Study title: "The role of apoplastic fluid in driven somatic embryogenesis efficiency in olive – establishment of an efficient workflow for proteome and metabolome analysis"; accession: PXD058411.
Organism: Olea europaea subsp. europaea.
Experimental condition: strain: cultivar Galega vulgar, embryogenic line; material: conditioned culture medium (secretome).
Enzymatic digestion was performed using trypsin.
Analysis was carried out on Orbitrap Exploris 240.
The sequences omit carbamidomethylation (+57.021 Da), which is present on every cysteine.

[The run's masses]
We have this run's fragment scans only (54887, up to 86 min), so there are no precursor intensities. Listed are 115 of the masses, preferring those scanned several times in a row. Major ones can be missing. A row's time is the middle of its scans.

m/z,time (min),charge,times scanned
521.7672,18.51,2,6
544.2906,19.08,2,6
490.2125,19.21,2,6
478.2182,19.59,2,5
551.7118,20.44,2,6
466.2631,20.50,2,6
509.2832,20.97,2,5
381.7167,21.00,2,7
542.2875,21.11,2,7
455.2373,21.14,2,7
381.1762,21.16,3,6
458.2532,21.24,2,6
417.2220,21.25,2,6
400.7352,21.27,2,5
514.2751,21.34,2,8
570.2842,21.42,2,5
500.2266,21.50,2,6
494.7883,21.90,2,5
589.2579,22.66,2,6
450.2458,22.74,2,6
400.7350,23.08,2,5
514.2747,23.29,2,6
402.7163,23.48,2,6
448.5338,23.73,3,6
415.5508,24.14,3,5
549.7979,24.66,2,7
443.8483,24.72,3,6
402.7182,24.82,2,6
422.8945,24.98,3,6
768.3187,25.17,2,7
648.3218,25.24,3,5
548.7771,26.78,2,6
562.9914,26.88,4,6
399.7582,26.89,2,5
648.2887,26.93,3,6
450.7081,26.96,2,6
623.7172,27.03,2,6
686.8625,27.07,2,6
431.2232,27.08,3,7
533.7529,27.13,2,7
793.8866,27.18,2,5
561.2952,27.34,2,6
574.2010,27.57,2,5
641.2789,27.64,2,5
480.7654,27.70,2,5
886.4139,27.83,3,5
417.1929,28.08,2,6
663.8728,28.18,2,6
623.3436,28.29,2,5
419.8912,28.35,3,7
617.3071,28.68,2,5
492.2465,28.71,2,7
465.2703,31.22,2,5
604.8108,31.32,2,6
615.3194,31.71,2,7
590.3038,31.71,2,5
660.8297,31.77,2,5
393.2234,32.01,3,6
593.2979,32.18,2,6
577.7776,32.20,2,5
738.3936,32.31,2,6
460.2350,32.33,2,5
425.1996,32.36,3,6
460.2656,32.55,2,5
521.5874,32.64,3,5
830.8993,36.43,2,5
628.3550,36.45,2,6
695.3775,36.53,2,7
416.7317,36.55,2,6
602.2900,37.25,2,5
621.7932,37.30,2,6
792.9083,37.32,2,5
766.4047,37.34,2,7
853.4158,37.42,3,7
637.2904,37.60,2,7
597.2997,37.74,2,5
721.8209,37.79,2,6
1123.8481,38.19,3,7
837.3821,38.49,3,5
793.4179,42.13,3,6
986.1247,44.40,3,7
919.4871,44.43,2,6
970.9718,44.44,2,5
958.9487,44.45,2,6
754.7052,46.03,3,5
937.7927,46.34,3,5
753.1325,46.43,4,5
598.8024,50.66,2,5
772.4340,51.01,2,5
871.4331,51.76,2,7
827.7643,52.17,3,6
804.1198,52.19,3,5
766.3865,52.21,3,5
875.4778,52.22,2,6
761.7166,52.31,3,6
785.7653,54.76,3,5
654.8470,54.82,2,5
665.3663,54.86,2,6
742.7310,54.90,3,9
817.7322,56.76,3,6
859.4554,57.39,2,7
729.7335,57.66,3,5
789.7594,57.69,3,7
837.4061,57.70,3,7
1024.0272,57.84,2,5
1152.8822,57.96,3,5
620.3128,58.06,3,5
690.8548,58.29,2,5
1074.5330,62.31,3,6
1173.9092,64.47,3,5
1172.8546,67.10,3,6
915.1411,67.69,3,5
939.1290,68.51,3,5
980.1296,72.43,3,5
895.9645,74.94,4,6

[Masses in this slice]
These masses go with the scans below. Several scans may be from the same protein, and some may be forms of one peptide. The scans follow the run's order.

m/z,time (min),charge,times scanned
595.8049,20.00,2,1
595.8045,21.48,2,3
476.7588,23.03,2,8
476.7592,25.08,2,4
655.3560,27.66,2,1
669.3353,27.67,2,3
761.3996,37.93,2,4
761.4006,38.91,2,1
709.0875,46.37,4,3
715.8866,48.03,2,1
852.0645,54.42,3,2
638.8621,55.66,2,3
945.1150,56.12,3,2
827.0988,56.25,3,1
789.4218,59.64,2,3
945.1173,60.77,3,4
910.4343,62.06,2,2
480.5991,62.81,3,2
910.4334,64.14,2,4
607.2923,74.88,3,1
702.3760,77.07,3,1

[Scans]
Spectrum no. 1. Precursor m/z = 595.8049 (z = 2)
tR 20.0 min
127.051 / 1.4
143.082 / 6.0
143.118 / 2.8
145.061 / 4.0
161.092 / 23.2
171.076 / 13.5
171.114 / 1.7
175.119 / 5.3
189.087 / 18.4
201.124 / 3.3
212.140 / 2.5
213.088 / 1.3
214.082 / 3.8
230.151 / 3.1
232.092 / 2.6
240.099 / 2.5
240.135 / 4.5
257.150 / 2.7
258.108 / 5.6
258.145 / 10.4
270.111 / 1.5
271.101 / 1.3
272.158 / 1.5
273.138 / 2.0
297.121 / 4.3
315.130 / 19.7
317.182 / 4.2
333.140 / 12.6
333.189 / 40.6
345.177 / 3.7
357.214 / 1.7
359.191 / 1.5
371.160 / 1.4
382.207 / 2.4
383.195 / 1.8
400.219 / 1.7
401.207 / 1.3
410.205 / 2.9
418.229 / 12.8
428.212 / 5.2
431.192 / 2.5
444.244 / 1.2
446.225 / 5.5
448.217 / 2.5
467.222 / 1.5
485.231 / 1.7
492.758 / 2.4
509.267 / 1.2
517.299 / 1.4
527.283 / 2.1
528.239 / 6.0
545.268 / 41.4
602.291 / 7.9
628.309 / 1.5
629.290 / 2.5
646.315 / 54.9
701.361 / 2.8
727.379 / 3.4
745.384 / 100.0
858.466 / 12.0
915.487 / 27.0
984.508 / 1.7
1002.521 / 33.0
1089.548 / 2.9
Annotated peaks: 175.119: y(1) +R, 333.189: y(3) +GT, 448.217: y(4) +D, 545.268: y(5) +P, 646.315: y(6) +T, 745.384: y(7) +V, 858.466: y(8) +I, 915.487: y(9) +G, 1002.521: y(10) +S, 1089.548: y(11) +S, 189.087: b(2) +TS, 333.140: b(4) +SG, 446.225: b(5) +I, 431.192: y(4)-NH3, 528.239: y(5)-NH3, 628.309: y(6)-H2O, 629.290: y(6)-NH3, 727.379: y(7)-H2O, 984.508: y(10)-H2O, 492.758: y(10)-H2O²⁺, 171.076: b(2)-H2O, 258.108: b(3)-H2O, 315.130: b(4)-H2O, 428.212: b(5)-H2O, 527.283: b(6)-H2O, 161.092: a(2), 418.229: a(5), 127.051: SG-H2O internal, 143.118: GI-CO internal, 145.061: SG internal, 171.114: GI internal, 201.124: VT internal, 213.088: PD internal, 214.082: SSG-H2O internal, 232.092: SSG internal, 240.135: SGI-H2O internal, 258.145: SGI internal, 270.111: PDG internal, 345.177: SSGI internal, 357.214: SGIV internal
First choice: TSSGIVTPDGTR
Conf.: 0.99
Alternatives: nothing close

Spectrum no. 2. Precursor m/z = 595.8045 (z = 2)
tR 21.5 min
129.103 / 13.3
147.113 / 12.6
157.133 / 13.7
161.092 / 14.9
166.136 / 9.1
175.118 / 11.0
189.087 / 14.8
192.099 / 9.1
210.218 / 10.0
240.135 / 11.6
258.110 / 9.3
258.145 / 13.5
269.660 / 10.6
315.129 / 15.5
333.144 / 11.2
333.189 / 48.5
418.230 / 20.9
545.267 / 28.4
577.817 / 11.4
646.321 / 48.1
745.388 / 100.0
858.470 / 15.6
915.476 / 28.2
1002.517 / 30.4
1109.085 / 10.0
The same precursor as scan 1, but 2 min later. Recurring here: that scan's y(1), y(3), y(5), y(6), y(7), y(8), y(9) and y(10).
Annotated peaks: 175.118: y(1) +R, 333.189: y(3) +GT, 545.267: y(5) +PD, 646.321: y(6) +T, 745.388: y(7) +V, 858.470: y(8) +I, 915.476: y(9) +G, 1002.517: y(10) +S, 189.087: b(2) +TS, 333.144: b(4) +SG, 258.110: b(3)-H2O, 315.129: b(4)-H2O, 161.092: a(2), 240.135: SGI-H2O internal, 258.145: SGI internal
First choice: TSSGIVTPDGTR
Conf.: 0.99
Alternatives: nothing close

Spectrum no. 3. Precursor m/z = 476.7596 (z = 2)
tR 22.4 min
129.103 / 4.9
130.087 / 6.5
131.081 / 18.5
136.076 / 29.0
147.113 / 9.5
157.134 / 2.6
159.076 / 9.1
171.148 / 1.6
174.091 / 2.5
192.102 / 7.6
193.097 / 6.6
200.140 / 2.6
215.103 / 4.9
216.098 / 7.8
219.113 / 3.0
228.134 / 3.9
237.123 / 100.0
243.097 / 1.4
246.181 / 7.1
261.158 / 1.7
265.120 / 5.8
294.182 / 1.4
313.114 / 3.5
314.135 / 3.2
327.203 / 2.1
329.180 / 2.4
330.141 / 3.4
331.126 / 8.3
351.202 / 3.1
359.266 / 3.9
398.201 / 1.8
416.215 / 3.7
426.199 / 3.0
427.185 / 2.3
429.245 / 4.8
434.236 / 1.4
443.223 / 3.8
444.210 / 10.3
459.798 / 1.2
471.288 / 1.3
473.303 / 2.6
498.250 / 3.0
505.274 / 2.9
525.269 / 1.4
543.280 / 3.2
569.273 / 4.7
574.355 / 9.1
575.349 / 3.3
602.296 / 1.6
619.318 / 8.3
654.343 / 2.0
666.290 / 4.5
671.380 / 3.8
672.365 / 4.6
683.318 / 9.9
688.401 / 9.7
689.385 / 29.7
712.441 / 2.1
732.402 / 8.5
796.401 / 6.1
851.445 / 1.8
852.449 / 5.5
Annotated peaks: 147.113: y(1) +K, 246.181: y(2) +V, 359.266: y(3) +L, 473.303: y(4) +N, 574.355: y(5) +T, 688.401: y(6) +N, 265.120: b(2) +TY, 129.103: y(1)-H2O, 130.087: y(1)-NH3, 671.380: y(6)-NH3, 237.123: a(2), 200.140: NL-CO internal, 216.098: NT internal, 228.134: NL internal, 327.203: NLV internal, 329.180: TNL internal, 330.141: NTN internal, 443.223: NTNL internal, 136.076: imm Y
First choice: TYNTNLVK
Conf.: 0.99
Alternatives: nothing close

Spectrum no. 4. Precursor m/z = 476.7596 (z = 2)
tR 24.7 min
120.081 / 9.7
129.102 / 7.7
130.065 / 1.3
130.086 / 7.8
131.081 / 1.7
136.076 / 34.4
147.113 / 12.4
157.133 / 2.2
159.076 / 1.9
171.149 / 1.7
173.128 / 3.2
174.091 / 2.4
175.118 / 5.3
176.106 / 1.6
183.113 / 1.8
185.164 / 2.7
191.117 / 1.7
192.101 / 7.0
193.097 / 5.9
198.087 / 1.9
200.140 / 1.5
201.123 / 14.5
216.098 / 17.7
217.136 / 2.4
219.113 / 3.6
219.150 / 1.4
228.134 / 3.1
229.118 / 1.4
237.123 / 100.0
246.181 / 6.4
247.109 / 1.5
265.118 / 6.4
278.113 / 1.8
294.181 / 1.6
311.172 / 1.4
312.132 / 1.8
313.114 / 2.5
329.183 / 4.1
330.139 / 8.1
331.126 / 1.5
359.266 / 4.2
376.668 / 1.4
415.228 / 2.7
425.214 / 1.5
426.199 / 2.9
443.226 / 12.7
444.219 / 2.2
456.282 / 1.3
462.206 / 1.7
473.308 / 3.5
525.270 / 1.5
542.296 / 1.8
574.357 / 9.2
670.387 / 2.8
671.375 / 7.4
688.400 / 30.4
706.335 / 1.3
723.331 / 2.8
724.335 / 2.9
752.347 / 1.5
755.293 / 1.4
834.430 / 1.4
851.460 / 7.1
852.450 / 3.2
Same precursor as scan 3, but 2 min later. Recurring here: that scan's b(2), y(1), y(2), y(3), y(4), y(5) and y(6).
Annotated peaks: 147.113: y(1) +K, 246.181: y(2) +V, 359.266: y(3) +L, 473.308: y(4) +N, 574.357: y(5) +T, 688.400: y(6) +N, 851.460: y(7) +Y, 265.118: b(2) +TY, 129.102: y(1)-H2O, 130.086: y(1)-NH3, 456.282: y(4)-NH3, 670.387: y(6)-H2O, 671.375: y(6)-NH3, 834.430: y(7)-NH3, 247.109: b(2)-H2O, 237.123: a(2), 198.087: NT-H2O internal, 200.140: NL-CO internal, 216.098: NT internal, 228.134: NL internal, 278.113: YN internal, 311.172: TNL-H2O internal, 312.132: NTN-H2O internal, 329.183: TNL internal, 330.139: NTN internal, 443.226: NTNL internal, 136.076: imm Y
First choice: TYNTNLVK
Conf.: 0.99
Alternatives: nothing close

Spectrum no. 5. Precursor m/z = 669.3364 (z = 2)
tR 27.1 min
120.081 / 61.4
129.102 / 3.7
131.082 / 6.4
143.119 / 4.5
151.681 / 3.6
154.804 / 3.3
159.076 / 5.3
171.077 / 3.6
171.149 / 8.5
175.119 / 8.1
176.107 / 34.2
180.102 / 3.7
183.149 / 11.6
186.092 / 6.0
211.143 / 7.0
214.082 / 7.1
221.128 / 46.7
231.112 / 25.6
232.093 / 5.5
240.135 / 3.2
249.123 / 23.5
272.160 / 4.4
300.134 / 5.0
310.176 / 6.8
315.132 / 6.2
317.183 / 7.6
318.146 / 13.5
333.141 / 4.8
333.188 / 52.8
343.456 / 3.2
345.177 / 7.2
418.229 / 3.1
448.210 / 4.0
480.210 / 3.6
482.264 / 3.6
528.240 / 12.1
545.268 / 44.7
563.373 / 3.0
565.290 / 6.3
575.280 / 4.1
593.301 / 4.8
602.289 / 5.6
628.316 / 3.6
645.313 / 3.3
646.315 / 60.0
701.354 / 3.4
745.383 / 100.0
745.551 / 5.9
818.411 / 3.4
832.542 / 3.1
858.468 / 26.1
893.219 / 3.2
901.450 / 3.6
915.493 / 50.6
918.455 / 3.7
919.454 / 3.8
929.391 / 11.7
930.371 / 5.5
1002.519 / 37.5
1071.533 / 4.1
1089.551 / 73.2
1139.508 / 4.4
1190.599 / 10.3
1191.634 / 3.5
Compared with scan 1, the neutral mass is about 147.06 Da heavier. Recurring here: scan 1's y(4), y(5), y(6), y(7), y(8), y(9), y(10) and y(11). Moved by the same mass: that scan's b(4) to 480.210 (b(5) here).
Annotated peaks: 175.119: y(1) +R, 333.188: y(3) +GT, 448.210: y(4) +D, 545.268: y(5) +P, 646.315: y(6) +T, 745.383: y(7) +V, 858.468: y(8) +I, 915.493: y(9) +G, 1002.519: y(10) +S, 1089.551: y(11) +S, 1190.599: y(12) +T, 249.123: b(2) +FT, 480.210: b(5) +SSG, 528.240: y(5)-NH3, 1071.533: y(11)-H2O, 231.112: b(2)-H2O, 318.146: b(3)-H2O, 575.280: b(6)-H2O, 221.128: a(2), 131.082: GT-CO internal, 159.076: GT internal, 214.082: SSG-H2O internal, 232.093: SSG internal, 333.141: TSSG internal, 345.177: SSGI internal, 120.081: imm F
First choice: FTSSGIVTPDGTR
Conf.: 0.99
Alternatives: nothing close

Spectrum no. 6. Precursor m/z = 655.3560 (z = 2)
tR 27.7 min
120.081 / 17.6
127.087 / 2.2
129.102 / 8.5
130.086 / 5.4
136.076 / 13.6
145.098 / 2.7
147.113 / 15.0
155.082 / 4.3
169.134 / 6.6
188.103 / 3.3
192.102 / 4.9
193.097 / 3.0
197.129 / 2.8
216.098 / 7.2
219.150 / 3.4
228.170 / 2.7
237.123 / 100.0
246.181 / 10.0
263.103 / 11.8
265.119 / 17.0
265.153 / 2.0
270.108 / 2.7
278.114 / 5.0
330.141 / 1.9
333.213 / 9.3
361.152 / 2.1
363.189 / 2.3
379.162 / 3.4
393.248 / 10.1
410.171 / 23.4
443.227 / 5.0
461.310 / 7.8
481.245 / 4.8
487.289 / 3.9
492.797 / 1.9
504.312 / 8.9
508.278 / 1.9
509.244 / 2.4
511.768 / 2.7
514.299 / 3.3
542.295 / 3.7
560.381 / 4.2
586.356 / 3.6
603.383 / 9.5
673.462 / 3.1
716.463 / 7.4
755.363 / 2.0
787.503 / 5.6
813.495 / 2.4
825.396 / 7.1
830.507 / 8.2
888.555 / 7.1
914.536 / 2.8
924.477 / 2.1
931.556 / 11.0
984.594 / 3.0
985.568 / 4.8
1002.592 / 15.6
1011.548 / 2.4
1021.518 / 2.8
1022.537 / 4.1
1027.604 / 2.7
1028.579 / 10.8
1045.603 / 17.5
Compared with scan 3, the neutral mass is about 357.19 Da heavier. Recurring here: that scan's b(2), y(1) and y(2). Shifted by that mass: scan 3's y(3) to 716.463 (y(6) here), y(4) to 830.507 (y(7) here), y(5) to 931.556 (y(8) here), y(6) to 1045.603 (y(9) here).
Annotated peaks: 147.113: y(1) +K, 246.181: y(2) +V, 333.213: y(3) +S, 504.312: y(4) +K[+43.0058], 603.383: y(5) +V, 716.463: y(6) +L, 830.507: y(7) +N, 931.556: y(8) +T, 1045.603: y(9) +N, 265.119: b(2) +TY, 379.162: b(3) +N, 129.102: y(1)-H2O, 130.086: y(1)-NH3, 228.170: y(2)-H2O, 487.289: y(4)-NH3, 586.356: y(5)-NH3, 914.536: y(8)-NH3, 1028.579: y(9)-NH3, 514.299: y(9)-H2O²⁺, 361.152: b(3)-H2O, 237.123: a(2), 188.103: NT-CO internal, 216.098: NT internal, 278.114: YN internal, 330.141: NTN internal, 443.227: NTNL internal, 136.076: imm Y
First choice: TYNTNLVK[+43.0058]SVK
Conf.: 0.90
Alternatives: nothing close

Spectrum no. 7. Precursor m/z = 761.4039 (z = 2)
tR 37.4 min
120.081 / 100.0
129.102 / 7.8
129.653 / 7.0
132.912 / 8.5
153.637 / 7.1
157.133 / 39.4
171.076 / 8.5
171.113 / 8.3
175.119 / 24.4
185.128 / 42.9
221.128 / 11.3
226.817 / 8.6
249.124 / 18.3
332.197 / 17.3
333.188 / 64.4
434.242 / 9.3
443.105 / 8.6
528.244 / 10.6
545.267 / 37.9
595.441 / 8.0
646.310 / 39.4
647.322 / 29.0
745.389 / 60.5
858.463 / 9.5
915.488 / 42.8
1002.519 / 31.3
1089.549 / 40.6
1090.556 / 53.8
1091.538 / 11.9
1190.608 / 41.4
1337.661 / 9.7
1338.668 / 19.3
Against scan 5, the neutral mass is about 184.13 Da heavier. Shared peaks include that scan's y(5), y(6), y(7), y(8), y(9), y(10), y(11) and y(12).
Annotated peaks: 175.119: y(1) +R, 333.188: y(3) +GT, 545.267: y(5) +PD, 646.310: y(6) +T, 745.389: y(7) +V, 858.463: y(8) +I, 915.488: y(9) +G, 1002.519: y(10) +S, 1089.549: y(11) +S, 1190.608: y(12) +T, 1337.661: y(13) +F, 185.128: b(2) +AL, 332.197: b(3) +F, 528.244: y(5)-NH3, 157.133: a(2), 171.113: GI internal, 221.128: FT-CO internal, 249.124: FT internal, 120.081: imm F, 1090.556: y(11) M+1
First choice: ALFTSSGIVTPDGTR
Conf.: 0.99
Alternatives: nothing close

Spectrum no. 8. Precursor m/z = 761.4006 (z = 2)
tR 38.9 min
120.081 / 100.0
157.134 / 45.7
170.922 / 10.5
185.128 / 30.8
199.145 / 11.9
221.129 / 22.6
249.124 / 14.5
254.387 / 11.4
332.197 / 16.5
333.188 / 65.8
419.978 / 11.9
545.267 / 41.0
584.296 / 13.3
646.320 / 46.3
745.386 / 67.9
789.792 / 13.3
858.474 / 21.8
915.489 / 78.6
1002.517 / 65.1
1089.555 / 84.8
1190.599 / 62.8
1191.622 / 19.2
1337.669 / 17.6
The same precursor as scan 7, but 2 min later. The peaks in common include that scan's y(6), y(7), y(8), y(9), y(10), y(11), y(12) and y(13).
Annotated peaks: 333.188: y(3) +GTR, 545.267: y(5) +PD, 646.320: y(6) +T, 745.386: y(7) +V, 858.474: y(8) +I, 915.489: y(9) +G, 1002.517: y(10) +S, 1089.555: y(11) +S, 1190.599: y(12) +T, 1337.669: y(13) +F, 185.128: b(2) +AL, 332.197: b(3) +F, 157.134: a(2), 221.129: FT-CO internal, 249.124: FT internal, 120.081: imm F
First choice: ALFTSSGIVTPDGTR
Conf.: 0.99
Alternatives: nothing close

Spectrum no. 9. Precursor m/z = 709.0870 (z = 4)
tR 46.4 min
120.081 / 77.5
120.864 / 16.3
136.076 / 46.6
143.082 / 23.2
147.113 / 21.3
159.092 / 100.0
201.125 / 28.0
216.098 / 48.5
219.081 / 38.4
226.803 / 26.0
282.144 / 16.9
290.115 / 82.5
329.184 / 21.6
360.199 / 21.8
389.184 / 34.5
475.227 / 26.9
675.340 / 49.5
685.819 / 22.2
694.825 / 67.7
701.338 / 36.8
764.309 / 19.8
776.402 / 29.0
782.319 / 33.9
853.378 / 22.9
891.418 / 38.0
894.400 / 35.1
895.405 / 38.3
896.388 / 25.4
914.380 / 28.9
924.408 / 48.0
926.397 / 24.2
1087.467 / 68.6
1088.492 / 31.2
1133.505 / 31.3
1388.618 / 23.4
Annotated peaks: 360.199: y(3) +NAR, 475.227: y(4) +D, 675.340: y(6) +SI, 776.402: y(7) +T, 891.418: y(8) +D, 1133.505: y(11) +GGQ, 1388.618: y(14) +PSA, 694.825: y(14)²⁺, 924.408: y(18)²⁺, 701.338: b(8), 685.819: y(14)-H2O²⁺, 216.098: SAG internal, 159.092: imm W
First choice: AGGSSVEIVVSESGWPSAGGQDTSIDNAR
Conf.: 0.90
Alternatives: nothing close

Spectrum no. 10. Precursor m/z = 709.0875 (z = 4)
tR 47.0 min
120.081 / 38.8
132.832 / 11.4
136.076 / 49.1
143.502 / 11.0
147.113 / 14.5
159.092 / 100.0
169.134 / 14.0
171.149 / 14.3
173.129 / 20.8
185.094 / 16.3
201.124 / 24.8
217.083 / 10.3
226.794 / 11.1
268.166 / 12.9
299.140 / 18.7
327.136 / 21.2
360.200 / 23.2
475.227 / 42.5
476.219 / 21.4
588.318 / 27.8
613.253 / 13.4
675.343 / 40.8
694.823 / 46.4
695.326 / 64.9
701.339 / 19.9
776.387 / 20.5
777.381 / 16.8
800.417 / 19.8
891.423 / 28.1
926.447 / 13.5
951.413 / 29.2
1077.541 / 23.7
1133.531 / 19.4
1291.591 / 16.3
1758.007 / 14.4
The same precursor as scan 9. Shared peaks include that scan's b(8), y(3), y(4), y(6), y(7), y(8) and y(14)²⁺.
Annotated peaks: 360.200: y(3) +NAR, 475.227: y(4) +D, 588.318: y(5) +I, 675.343: y(6) +S, 776.387: y(7) +T, 891.423: y(8) +D, 1133.531: y(11) +GGQ, 1291.591: y(13) +SA, 694.823: y(14)²⁺ +P, 701.339: b(8), 800.417: b(9) +V, 173.129: SI-CO internal, 185.094: PS internal, 201.124: SI internal, 217.083: SE internal, 159.092: imm W, 695.326: y(14)²⁺ M+1
First choice: AGGSSVEIVVSESGWPSAGGQDTSIDNAR
Conf.: 0.90
Alternatives: nothing close

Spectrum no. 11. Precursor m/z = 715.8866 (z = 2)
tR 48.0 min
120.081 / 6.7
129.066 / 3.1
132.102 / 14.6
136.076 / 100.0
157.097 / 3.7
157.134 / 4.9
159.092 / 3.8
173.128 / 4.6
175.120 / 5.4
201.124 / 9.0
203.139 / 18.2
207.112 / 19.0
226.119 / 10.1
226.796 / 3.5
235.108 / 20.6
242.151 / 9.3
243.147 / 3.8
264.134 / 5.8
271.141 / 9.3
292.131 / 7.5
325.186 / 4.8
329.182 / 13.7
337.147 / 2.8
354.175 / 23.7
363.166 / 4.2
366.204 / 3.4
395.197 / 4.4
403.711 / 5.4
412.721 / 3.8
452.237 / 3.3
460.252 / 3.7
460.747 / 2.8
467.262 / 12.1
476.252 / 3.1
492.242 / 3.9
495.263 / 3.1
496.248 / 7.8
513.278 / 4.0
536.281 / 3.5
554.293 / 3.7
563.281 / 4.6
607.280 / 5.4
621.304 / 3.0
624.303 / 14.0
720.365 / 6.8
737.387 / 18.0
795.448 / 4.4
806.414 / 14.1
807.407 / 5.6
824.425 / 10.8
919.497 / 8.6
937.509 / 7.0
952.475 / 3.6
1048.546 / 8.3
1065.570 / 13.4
Annotated peaks: 132.102: y(1) +L, 203.139: y(2) +A, 366.204: y(3) +Y, 157.097: b(2) +VG, 271.141: b(3) +N, 496.248: b(5) +PQ, 624.303: b(6) +Q, 737.387: b(7) +I, 824.425: b(8) +S, 937.509: b(9) +L, 1065.570: b(10) +Q, 476.252: y(4)-H2O, 607.280: b(6)-NH3, 720.365: b(7)-NH3, 806.414: b(8)-H2O, 807.407: b(8)-NH3, 919.497: b(9)-H2O, 1048.546: b(10)-NH3, 243.147: a(3), 173.128: IS-CO internal, 201.124: IS internal, 207.112: YA-CO internal, 226.119: PQ internal, 235.108: YA internal, 242.151: QI internal, 264.134: QY-CO internal, 292.131: QY internal, 329.182: QIS internal, 354.175: PQQ internal, 363.166: QYA internal, 467.262: PQQI internal, 492.242: SLQY internal, 554.293: PQQIS internal, 136.076: imm Y
First choice: VGNPQQISLQYAL
Conf.: 0.99
Alternatives: nothing close

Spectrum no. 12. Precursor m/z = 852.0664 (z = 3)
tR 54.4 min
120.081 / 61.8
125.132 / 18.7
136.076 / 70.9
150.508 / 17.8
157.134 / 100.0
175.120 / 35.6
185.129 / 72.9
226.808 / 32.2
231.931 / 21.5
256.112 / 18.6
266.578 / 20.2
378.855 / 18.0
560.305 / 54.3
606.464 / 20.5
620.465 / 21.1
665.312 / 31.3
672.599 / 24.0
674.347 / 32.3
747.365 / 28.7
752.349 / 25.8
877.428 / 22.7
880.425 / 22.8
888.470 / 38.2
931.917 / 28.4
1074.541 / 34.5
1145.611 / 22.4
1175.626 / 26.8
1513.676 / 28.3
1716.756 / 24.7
Annotated peaks: 665.312: y(5), 752.349: y(6) +S, 1513.676: y(12), 931.917: y(15)²⁺ +FAM, 185.129: b(2) +AI, 157.134: a(2), 120.081: imm F, 136.076: imm Y
First choice: AIETYIFAMFDENQKSPEYEK isolated at M+1
Conf.: 0.85
Alternatives: AIETYIFAMFDEDQKSPEYEK (0.05)

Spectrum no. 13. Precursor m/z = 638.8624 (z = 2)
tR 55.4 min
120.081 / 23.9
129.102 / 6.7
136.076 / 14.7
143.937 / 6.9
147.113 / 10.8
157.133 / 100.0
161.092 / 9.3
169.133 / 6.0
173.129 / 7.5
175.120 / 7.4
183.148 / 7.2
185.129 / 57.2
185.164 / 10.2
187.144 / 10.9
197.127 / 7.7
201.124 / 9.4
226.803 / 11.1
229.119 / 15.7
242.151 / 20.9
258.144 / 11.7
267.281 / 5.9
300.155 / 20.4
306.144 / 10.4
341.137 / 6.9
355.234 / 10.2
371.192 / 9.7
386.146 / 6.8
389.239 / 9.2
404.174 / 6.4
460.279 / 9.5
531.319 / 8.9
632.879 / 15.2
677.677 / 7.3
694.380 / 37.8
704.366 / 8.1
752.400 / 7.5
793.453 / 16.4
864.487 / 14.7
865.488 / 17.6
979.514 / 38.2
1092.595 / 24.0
Annotated peaks: 147.113: y(1) +K, 389.239: y(3) +LE, 460.279: y(4) +A, 531.319: y(5) +A, 694.380: y(6) +Y, 793.453: y(7) +V, 864.487: y(8) +A, 979.514: y(9) +D, 1092.595: y(10) +L, 185.129: b(2) +AL, 129.102: y(1)-H2O, 258.144: y(2)-H2O, 157.133: a(2), 201.124: LD-CO internal, 229.119: LD internal, 300.155: LDA internal, 306.144: YAA internal, 136.076: imm Y
First choice: ALLDAVYAALEK
Conf.: 0.50
Alternatives: AILDAVYAALEK (0.50)

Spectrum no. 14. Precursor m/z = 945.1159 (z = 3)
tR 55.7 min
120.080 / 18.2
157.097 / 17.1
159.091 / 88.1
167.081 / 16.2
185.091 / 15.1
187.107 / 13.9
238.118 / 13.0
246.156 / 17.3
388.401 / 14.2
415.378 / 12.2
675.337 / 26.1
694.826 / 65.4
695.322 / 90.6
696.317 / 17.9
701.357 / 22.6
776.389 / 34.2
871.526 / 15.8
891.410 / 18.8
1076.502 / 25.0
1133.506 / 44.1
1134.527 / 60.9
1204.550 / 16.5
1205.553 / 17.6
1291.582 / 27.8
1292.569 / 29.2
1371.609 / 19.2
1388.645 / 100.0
The same neutral mass as scan 10, at another charge, but 9 min later. Shared peaks include scan 10's y(6), y(7), y(8), y(11), y(13) and y(14)²⁺.
Annotated peaks: 246.156: y(2) +AR, 238.118: y(4)²⁺ +DN, 675.337: y(6) +SI, 776.389: y(7) +T, 891.410: y(8) +D, 1076.502: y(10) +GQ, 1133.506: y(11) +G, 1204.550: y(12) +A, 1291.582: y(13) +S, 1388.645: y(14) +P, 694.826: y(14)²⁺, 701.357: b(8), 1371.609: y(14)-NH3, 157.097: PS-CO internal, 167.081: PS-H2O internal, 185.091: PS internal, 187.107: SV internal, 159.091: imm W, 695.322: y(14)²⁺ M+1, 1205.553: y(12) M+1
First choice: AGGSSVEIVVSESGWPSAGGQDTSIDNAR
Conf.: 0.90
Alternatives: nothing close

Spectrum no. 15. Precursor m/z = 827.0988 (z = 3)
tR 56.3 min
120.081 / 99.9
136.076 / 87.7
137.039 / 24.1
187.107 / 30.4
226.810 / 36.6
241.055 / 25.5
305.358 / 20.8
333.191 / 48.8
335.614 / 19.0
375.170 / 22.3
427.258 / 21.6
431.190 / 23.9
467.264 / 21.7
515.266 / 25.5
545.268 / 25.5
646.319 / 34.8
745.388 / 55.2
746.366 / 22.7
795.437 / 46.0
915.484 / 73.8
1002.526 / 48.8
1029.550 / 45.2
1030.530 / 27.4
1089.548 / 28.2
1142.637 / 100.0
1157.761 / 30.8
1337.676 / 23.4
Relative to scan 7, this peptide measures about 957.48 Da heavier. Shared peaks include that scan's y(3), y(5), y(6), y(7), y(9), y(10), y(11) and y(13).
Annotated peaks: 333.191: y(3) +GTR, 545.268: y(5) +PD, 646.319: y(6) +T, 745.388: y(7) +V, 915.484: y(9) +GI, 1002.526: y(10) +S, 1089.548: y(11) +S, 1337.676: y(13) +FT, 467.264: b(4), 795.437: b(7) +SLQ, 1029.550: b(9) +YA, 1142.637: b(10) +L, 431.190: y(4)-NH3, 120.081: imm F, 136.076: imm Y
First choice: PQQISLQYALFTSSGIVTPDGTR
Conf.: 0.99
Alternatives: nothing close

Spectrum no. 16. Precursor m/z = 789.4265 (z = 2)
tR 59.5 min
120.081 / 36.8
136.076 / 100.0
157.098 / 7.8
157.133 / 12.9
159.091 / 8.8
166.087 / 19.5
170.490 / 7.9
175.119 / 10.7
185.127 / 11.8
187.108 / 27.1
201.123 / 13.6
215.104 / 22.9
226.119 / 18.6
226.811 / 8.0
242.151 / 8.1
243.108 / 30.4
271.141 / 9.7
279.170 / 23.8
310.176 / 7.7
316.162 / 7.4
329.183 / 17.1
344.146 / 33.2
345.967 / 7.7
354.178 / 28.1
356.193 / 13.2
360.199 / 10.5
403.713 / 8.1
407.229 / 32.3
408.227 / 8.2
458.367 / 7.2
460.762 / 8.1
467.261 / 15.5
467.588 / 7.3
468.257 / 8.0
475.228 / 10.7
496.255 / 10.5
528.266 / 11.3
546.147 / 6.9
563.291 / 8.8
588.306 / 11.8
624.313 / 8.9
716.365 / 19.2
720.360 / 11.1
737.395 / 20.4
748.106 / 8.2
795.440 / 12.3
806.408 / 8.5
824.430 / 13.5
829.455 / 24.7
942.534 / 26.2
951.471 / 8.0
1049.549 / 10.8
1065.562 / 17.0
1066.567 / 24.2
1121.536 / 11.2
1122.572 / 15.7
Compared with scan 11, this peptide measures about 147.08 Da heavier. Recurring here: that scan's b(2), b(3), b(5), b(6), b(7), b(8) and b(10).
Annotated peaks: 166.087: y(1) +F, 279.170: y(2) +L, 157.098: b(2) +VG, 271.141: b(3) +N, 496.255: b(5) +PQ, 624.313: b(6) +Q, 737.395: b(7) +I, 824.430: b(8) +S, 1065.562: b(10) +LQ, 720.360: b(7)-NH3, 806.408: b(8)-H2O, 468.257: a(5), 329.183: QIS internal, 354.178: PQQ internal, 467.261: PQQI internal, 120.081: imm F, 136.076: imm Y
First choice: VGNPQQISLQYALF
Conf.: 0.99
Alternatives: nothing close

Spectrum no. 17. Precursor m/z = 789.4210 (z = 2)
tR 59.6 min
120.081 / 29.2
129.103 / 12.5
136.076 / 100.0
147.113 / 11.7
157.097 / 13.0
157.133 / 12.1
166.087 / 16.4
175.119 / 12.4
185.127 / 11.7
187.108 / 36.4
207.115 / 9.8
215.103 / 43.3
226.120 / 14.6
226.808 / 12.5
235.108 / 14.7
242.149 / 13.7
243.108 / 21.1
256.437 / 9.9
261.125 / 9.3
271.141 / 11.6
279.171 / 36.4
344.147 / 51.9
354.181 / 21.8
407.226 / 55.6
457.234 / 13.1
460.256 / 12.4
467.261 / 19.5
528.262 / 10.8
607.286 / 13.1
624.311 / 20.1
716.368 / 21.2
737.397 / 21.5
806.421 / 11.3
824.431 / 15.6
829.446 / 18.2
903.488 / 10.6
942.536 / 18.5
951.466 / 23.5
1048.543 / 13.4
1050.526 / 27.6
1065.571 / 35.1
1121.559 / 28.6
Same precursor as scan 16 and at about the same time. Shared peaks include that scan's b(2), b(3), b(6), b(7), b(8), b(10), y(1) and y(2).
Annotated peaks: 166.087: y(1) +F, 279.171: y(2) +L, 157.097: b(2) +VG, 271.141: b(3) +N, 624.311: b(6) +PQQ, 737.397: b(7) +I, 824.431: b(8) +S, 1065.571: b(10) +LQ, 607.286: b(6)-NH3, 806.421: b(8)-H2O, 1048.543: b(10)-NH3, 129.103: a(2), 467.261: PQQI internal, 120.081: imm F, 136.076: imm Y
First choice: VGNPQQISLQYALF
Conf.: 0.99
Alternatives: nothing close

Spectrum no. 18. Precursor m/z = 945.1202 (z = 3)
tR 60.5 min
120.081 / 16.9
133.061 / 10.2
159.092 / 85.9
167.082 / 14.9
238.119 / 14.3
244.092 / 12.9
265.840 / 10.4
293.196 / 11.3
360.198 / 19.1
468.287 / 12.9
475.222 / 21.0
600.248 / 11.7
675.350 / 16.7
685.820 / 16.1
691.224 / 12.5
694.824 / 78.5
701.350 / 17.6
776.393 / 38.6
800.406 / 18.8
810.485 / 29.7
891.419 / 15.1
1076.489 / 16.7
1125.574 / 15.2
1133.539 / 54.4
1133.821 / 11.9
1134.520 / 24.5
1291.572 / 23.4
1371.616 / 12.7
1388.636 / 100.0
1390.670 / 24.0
Same precursor as scan 14, but 5 min later. Shared peaks include that scan's y(4)²⁺, y(6), y(7), y(8), y(10), y(13), y(14) and y(14)²⁺.
Annotated peaks: 360.198: y(3) +NAR, 475.222: y(4) +D, 238.119: y(4)²⁺, 675.350: y(6) +SI, 776.393: y(7) +T, 891.419: y(8) +D, 1076.489: y(10) +GQ, 1133.539: y(11) +G, 1291.572: y(13) +SA, 1388.636: y(14) +P, 694.824: y(14)²⁺, 701.350: b(8), 800.406: b(9) +V, 1371.616: y(14)-NH3, 685.820: y(14)-H2O²⁺, 244.092: QD internal, 159.092: imm W
First choice: AGGSSVEIVVSESGWPSAGGQDTSIDNAR
Conf.: 0.90
Alternatives: nothing close

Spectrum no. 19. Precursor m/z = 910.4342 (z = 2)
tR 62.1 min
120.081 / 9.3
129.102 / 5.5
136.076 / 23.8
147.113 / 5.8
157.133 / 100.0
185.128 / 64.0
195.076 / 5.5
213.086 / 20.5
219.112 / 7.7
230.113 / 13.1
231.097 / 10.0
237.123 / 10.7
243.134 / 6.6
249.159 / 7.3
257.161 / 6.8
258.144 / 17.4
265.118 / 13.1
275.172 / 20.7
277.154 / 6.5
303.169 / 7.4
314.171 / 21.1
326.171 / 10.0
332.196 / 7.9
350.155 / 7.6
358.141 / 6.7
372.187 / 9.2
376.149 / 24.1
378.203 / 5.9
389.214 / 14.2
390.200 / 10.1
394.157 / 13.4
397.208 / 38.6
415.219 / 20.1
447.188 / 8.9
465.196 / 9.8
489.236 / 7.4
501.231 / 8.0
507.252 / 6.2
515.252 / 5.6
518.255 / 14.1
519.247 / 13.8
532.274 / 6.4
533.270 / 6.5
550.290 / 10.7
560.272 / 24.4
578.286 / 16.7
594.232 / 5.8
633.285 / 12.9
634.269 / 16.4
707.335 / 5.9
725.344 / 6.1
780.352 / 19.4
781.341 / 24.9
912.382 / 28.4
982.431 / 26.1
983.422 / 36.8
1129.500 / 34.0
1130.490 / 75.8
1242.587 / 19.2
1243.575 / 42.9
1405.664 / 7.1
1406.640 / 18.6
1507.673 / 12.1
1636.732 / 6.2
Annotated peaks: 147.113: y(1) +K, 275.172: y(2) +Q, 389.214: y(3) +N, 518.255: y(4) +E, 633.285: y(5) +D, 780.352: y(6) +F, 982.431: y(8) +AM, 1129.500: y(9) +F, 1242.587: y(10) +I, 185.128: b(2) +AI, 314.171: b(3) +E, 415.219: b(4) +T, 578.286: b(5) +Y, 129.102: y(1)-H2O, 257.161: y(2)-H2O, 258.144: y(2)-NH3, 372.187: y(3)-NH3, 501.231: y(4)-NH3, 397.208: b(4)-H2O, 560.272: b(5)-H2O, 157.133: a(2), 550.290: a(5), 213.086: ET-H2O internal, 219.112: FA internal, 231.097: ET internal, 237.123: TY-CO internal, 243.134: IE internal, 249.159: YI-CO internal, 265.118: TY internal, 277.154: YI internal, 332.196: IFA internal, 350.155: FAM internal, 378.203: TYI internal, 120.081: imm F, 136.076: imm Y
First choice: AIETYIFAMFDENQK
Conf.: 0.99
Alternatives: nothing close

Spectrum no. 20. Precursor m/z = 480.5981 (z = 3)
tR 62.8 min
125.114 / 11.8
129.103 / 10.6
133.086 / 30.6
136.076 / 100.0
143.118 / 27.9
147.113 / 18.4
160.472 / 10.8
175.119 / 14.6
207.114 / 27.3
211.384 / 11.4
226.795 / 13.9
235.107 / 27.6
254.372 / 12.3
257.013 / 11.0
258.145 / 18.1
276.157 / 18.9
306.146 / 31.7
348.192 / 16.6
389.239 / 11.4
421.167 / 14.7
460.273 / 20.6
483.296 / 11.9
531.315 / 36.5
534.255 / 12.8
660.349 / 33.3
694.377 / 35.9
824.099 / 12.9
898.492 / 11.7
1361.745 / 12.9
Annotated peaks: 147.113: y(1) +K, 276.157: y(2) +E, 389.239: y(3) +L, 460.273: y(4) +A, 531.315: y(5) +A, 694.377: y(6) +Y, 235.107: b(2) +YA, 348.192: b(3) +I, 129.103: y(1)-H2O, 258.145: y(2)-H2O, 207.114: a(2), 306.146: YAA internal, 136.076: imm Y
First choice: YAILDAVYAALEK
Conf.: 0.99
Alternatives: nothing close

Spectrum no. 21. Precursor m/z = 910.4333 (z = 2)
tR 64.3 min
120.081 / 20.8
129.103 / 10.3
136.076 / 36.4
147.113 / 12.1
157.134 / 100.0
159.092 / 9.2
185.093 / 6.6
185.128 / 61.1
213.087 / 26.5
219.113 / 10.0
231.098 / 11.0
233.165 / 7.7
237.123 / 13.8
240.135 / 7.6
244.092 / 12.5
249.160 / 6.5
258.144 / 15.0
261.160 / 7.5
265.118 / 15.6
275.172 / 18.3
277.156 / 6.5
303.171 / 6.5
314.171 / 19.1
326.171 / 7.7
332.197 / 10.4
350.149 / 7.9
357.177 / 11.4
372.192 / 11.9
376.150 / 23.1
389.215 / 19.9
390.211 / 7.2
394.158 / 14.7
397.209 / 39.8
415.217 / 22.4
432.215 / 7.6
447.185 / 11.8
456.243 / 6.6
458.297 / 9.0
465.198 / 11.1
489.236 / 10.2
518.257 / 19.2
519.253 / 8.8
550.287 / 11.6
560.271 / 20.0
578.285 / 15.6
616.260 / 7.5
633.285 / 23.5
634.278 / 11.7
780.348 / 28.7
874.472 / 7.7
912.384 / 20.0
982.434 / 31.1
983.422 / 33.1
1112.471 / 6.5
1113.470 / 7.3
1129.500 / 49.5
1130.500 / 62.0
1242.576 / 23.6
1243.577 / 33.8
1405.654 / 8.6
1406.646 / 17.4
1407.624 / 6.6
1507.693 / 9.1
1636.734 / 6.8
The same precursor as scan 19, but 2 min later. The peaks in common include scan 19's y(2), y(3), y(4), y(5), y(6), y(8), y(9) and y(10).
Annotated peaks: 147.113: y(1) +K, 275.172: y(2) +Q, 389.215: y(3) +N, 518.257: y(4) +E, 633.285: y(5) +D, 780.348: y(6) +F, 982.434: y(8) +AM, 1129.500: y(9) +F, 1242.576: y(10) +I, 1405.654: y(11) +Y, 185.128: b(2) +AI, 314.171: b(3) +E, 415.217: b(4) +T, 578.285: b(5) +Y, 129.103: y(1)-H2O, 258.144: y(2)-NH3, 372.192: y(3)-NH3, 616.260: y(5)-NH3, 1112.471: y(9)-NH3, 397.209: b(4)-H2O, 560.271: b(5)-H2O, 157.134: a(2), 550.287: a(5), 213.087: ET-H2O internal, 219.113: FA internal, 231.098: ET internal, 233.165: IF-CO internal, 237.123: TY-CO internal, 244.092: EN internal, 249.160: YI-CO internal, 261.160: IF internal, 265.118: TY internal, 277.156: YI internal, 332.197: IFA internal, 120.081: imm F, 136.076: imm Y, 1113.470: y(9)-NH3 M+1, 1130.500: y(9) M+1, 1243.577: y(10) M+1
First choice: AIETYIFAMFDENQK
Conf.: 0.99
Alternatives: nothing close

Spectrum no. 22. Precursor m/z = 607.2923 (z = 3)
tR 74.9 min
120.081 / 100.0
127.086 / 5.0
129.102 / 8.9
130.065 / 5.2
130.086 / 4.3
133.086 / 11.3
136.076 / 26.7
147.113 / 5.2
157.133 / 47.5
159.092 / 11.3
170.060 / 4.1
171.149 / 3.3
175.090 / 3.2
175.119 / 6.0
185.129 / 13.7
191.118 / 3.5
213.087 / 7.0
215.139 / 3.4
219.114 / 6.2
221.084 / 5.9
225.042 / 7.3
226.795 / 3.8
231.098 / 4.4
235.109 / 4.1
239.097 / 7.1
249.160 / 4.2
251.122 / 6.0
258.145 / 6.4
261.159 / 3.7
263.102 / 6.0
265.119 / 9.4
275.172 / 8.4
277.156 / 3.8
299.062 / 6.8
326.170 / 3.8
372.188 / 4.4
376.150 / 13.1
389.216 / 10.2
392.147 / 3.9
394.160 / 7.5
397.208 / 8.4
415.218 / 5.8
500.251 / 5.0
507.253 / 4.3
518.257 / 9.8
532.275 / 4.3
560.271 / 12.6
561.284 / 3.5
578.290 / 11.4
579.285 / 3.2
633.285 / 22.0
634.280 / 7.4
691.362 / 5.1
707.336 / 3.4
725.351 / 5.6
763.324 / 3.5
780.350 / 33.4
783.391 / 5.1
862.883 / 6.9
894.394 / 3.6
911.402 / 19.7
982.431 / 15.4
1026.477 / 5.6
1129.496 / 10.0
The same neutral mass as scan 19, at another charge, but 13 min later. Recurring here: that scan's y(1), y(2), y(3), y(4), y(5), y(6), y(8) and y(9).
Annotated peaks: 147.113: y(1) +K, 275.172: y(2) +Q, 389.216: y(3) +N, 518.257: y(4) +E, 633.285: y(5) +D, 780.350: y(6) +F, 911.402: y(7) +M, 982.431: y(8) +A, 1129.496: y(9) +F, 185.129: b(2) +AI, 415.218: b(4) +ET, 578.290: b(5) +Y, 691.362: b(6) +I, 129.102: y(1)-H2O, 130.086: y(1)-NH3, 258.145: y(2)-NH3, 372.188: y(3)-NH3, 500.251: y(4)-H2O, 251.122: y(4)-NH3²⁺, 763.324: y(6)-NH3, 397.208: b(4)-H2O, 560.271: b(5)-H2O, 157.133: a(2), 191.118: FA-CO internal, 213.087: ET-H2O internal, 219.114: FA internal, 231.098: ET internal, 235.109: FD-CO internal, 249.160: YI-CO internal, 261.159: IF internal, 263.102: FD internal, 265.119: TY internal, 277.156: YI internal, 376.150: ETY-H2O internal, 392.147: FDE internal, 394.160: ETY internal, 120.081: imm F, 136.076: imm Y
First choice: AIETYIFAMFDENQK
Conf.: 0.99
Alternatives: nothing close

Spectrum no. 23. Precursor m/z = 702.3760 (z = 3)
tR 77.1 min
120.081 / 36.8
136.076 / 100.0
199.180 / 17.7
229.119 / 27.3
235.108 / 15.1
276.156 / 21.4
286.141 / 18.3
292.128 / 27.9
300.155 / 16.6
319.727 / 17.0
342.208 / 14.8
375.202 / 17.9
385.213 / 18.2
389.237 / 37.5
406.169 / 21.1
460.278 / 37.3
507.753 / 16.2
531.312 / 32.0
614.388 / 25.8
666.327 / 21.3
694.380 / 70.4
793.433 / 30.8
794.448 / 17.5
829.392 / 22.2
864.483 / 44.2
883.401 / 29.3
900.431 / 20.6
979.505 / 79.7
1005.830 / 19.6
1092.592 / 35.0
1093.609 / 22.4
Compared with scan 20, this peptide measures about 665.33 Da heavier. The peaks in common include scan 20's y(2), y(3), y(4), y(5) and y(6). Shifted by that mass: that scan's b(2) to 900.431 (b(7) here).
Annotated peaks: 276.156: y(2) +EK, 389.237: y(3) +L, 460.278: y(4) +A, 531.312: y(5) +A, 694.380: y(6) +Y, 793.433: y(7) +V, 864.483: y(8) +A, 979.505: y(9) +D, 1092.592: y(10) +L, 292.128: b(2) +YQ, 406.169: b(3) +N, 666.327: b(5) +LF, 829.392: b(6) +Y, 900.431: b(7) +A, 883.401: b(7)-NH3, 229.119: LD internal, 235.108: YA internal, 286.141: DAV internal, 300.155: LDA internal, 375.202: NLF internal, 120.081: imm F, 136.076: imm Y
First choice: YQNLFYAILDAVYAALEK
Conf.: 0.90
Alternatives: nothing close

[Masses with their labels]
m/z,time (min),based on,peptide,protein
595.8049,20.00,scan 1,TSSGIVTPDGTR,"Glucan endo-1,3-beta-glucosidase, acidic-like (A0A8S0T8E1)"
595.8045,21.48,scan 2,TSSGIVTPDGTR,"Glucan endo-1,3-beta-glucosidase, acidic-like (A0A8S0T8E1)"
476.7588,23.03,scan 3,TYNTNLVK,"Glucan endo-1,3-beta-glucosidase, acidic-like (A0A8S0T8E1)"
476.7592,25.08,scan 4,TYNTNLVK,"Glucan endo-1,3-beta-glucosidase, acidic-like (A0A8S0T8E1)"
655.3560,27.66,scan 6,TYNTNLVK[+43.0058]SVK,"Glucan endo-1,3-beta-glucosidase, acidic-like (A0A8S0T8E1)"
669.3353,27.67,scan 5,FTSSGIVTPDGTR,"Glucan endo-1,3-beta-glucosidase, acidic-like (A0A8S0T8E1)"
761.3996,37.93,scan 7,ALFTSSGIVTPDGTR,"Glucan endo-1,3-beta-glucosidase, acidic-like (A0A8S0T8E1)"
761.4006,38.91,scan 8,ALFTSSGIVTPDGTR,"Glucan endo-1,3-beta-glucosidase, acidic-like (A0A8S0T8E1)"
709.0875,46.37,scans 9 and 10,AGGSSVEIVVSESGWPSAGGQDTSIDNAR,"Glucan endo-1,3-beta-glucosidase, acidic-like (A0A8S0T8E1)"
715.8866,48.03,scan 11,VGNPQQISLQYAL,"Glucan endo-1,3-beta-glucosidase, acidic-like (A0A8S0T8E1)"
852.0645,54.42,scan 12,AIETYIFAMFDENQKSPEYEK isolated at M+1,"Glucan endo-1,3-beta-glucosidase, acidic-like (A0A8S0T8E1)"
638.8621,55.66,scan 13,ALLDAVYAALEK (I or L uncertain),"Glucan endo-1,3-beta-glucosidase, acidic-like (A0A8S0T8E1)"
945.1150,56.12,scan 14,AGGSSVEIVVSESGWPSAGGQDTSIDNAR,"Glucan endo-1,3-beta-glucosidase, acidic-like (A0A8S0T8E1)"
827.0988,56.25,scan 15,PQQISLQYALFTSSGIVTPDGTR,"Glucan endo-1,3-beta-glucosidase, acidic-like (A0A8S0T8E1)"
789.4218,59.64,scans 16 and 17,VGNPQQISLQYALF,"Glucan endo-1,3-beta-glucosidase, acidic-like (A0A8S0T8E1)"
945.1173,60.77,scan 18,AGGSSVEIVVSESGWPSAGGQDTSIDNAR,"Glucan endo-1,3-beta-glucosidase, acidic-like (A0A8S0T8E1)"
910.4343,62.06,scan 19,AIETYIFAMFDENQK,"Glucan endo-1,3-beta-glucosidase, acidic-like (A0A8S0T8E1)"
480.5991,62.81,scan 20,YAILDAVYAALEK,"Glucan endo-1,3-beta-glucosidase, acidic-like (A0A8S0T8E1)"
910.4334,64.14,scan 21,AIETYIFAMFDENQK,"Glucan endo-1,3-beta-glucosidase, acidic-like (A0A8S0T8E1)"
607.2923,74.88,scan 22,AIETYIFAMFDENQK,"Glucan endo-1,3-beta-glucosidase, acidic-like (A0A8S0T8E1)"
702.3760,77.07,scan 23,YQNLFYAILDAVYAALEK,"Glucan endo-1,3-beta-glucosidase, acidic-like (A0A8S0T8E1)"

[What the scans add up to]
- Scans 1, 2, 3, 4, 5, 6, 7, 8, 9, 10, 11, 12, 13, 14, 15, 16, 17, 18, 19, 20, 21, 22 and 23: 14 peptides of Glucan endo-1,3-beta-glucosidase, acidic-like (OLEA9_A066957, A0A8S0T8E1). These scans cover residues 212-295 and 305-325 of its 343 residues.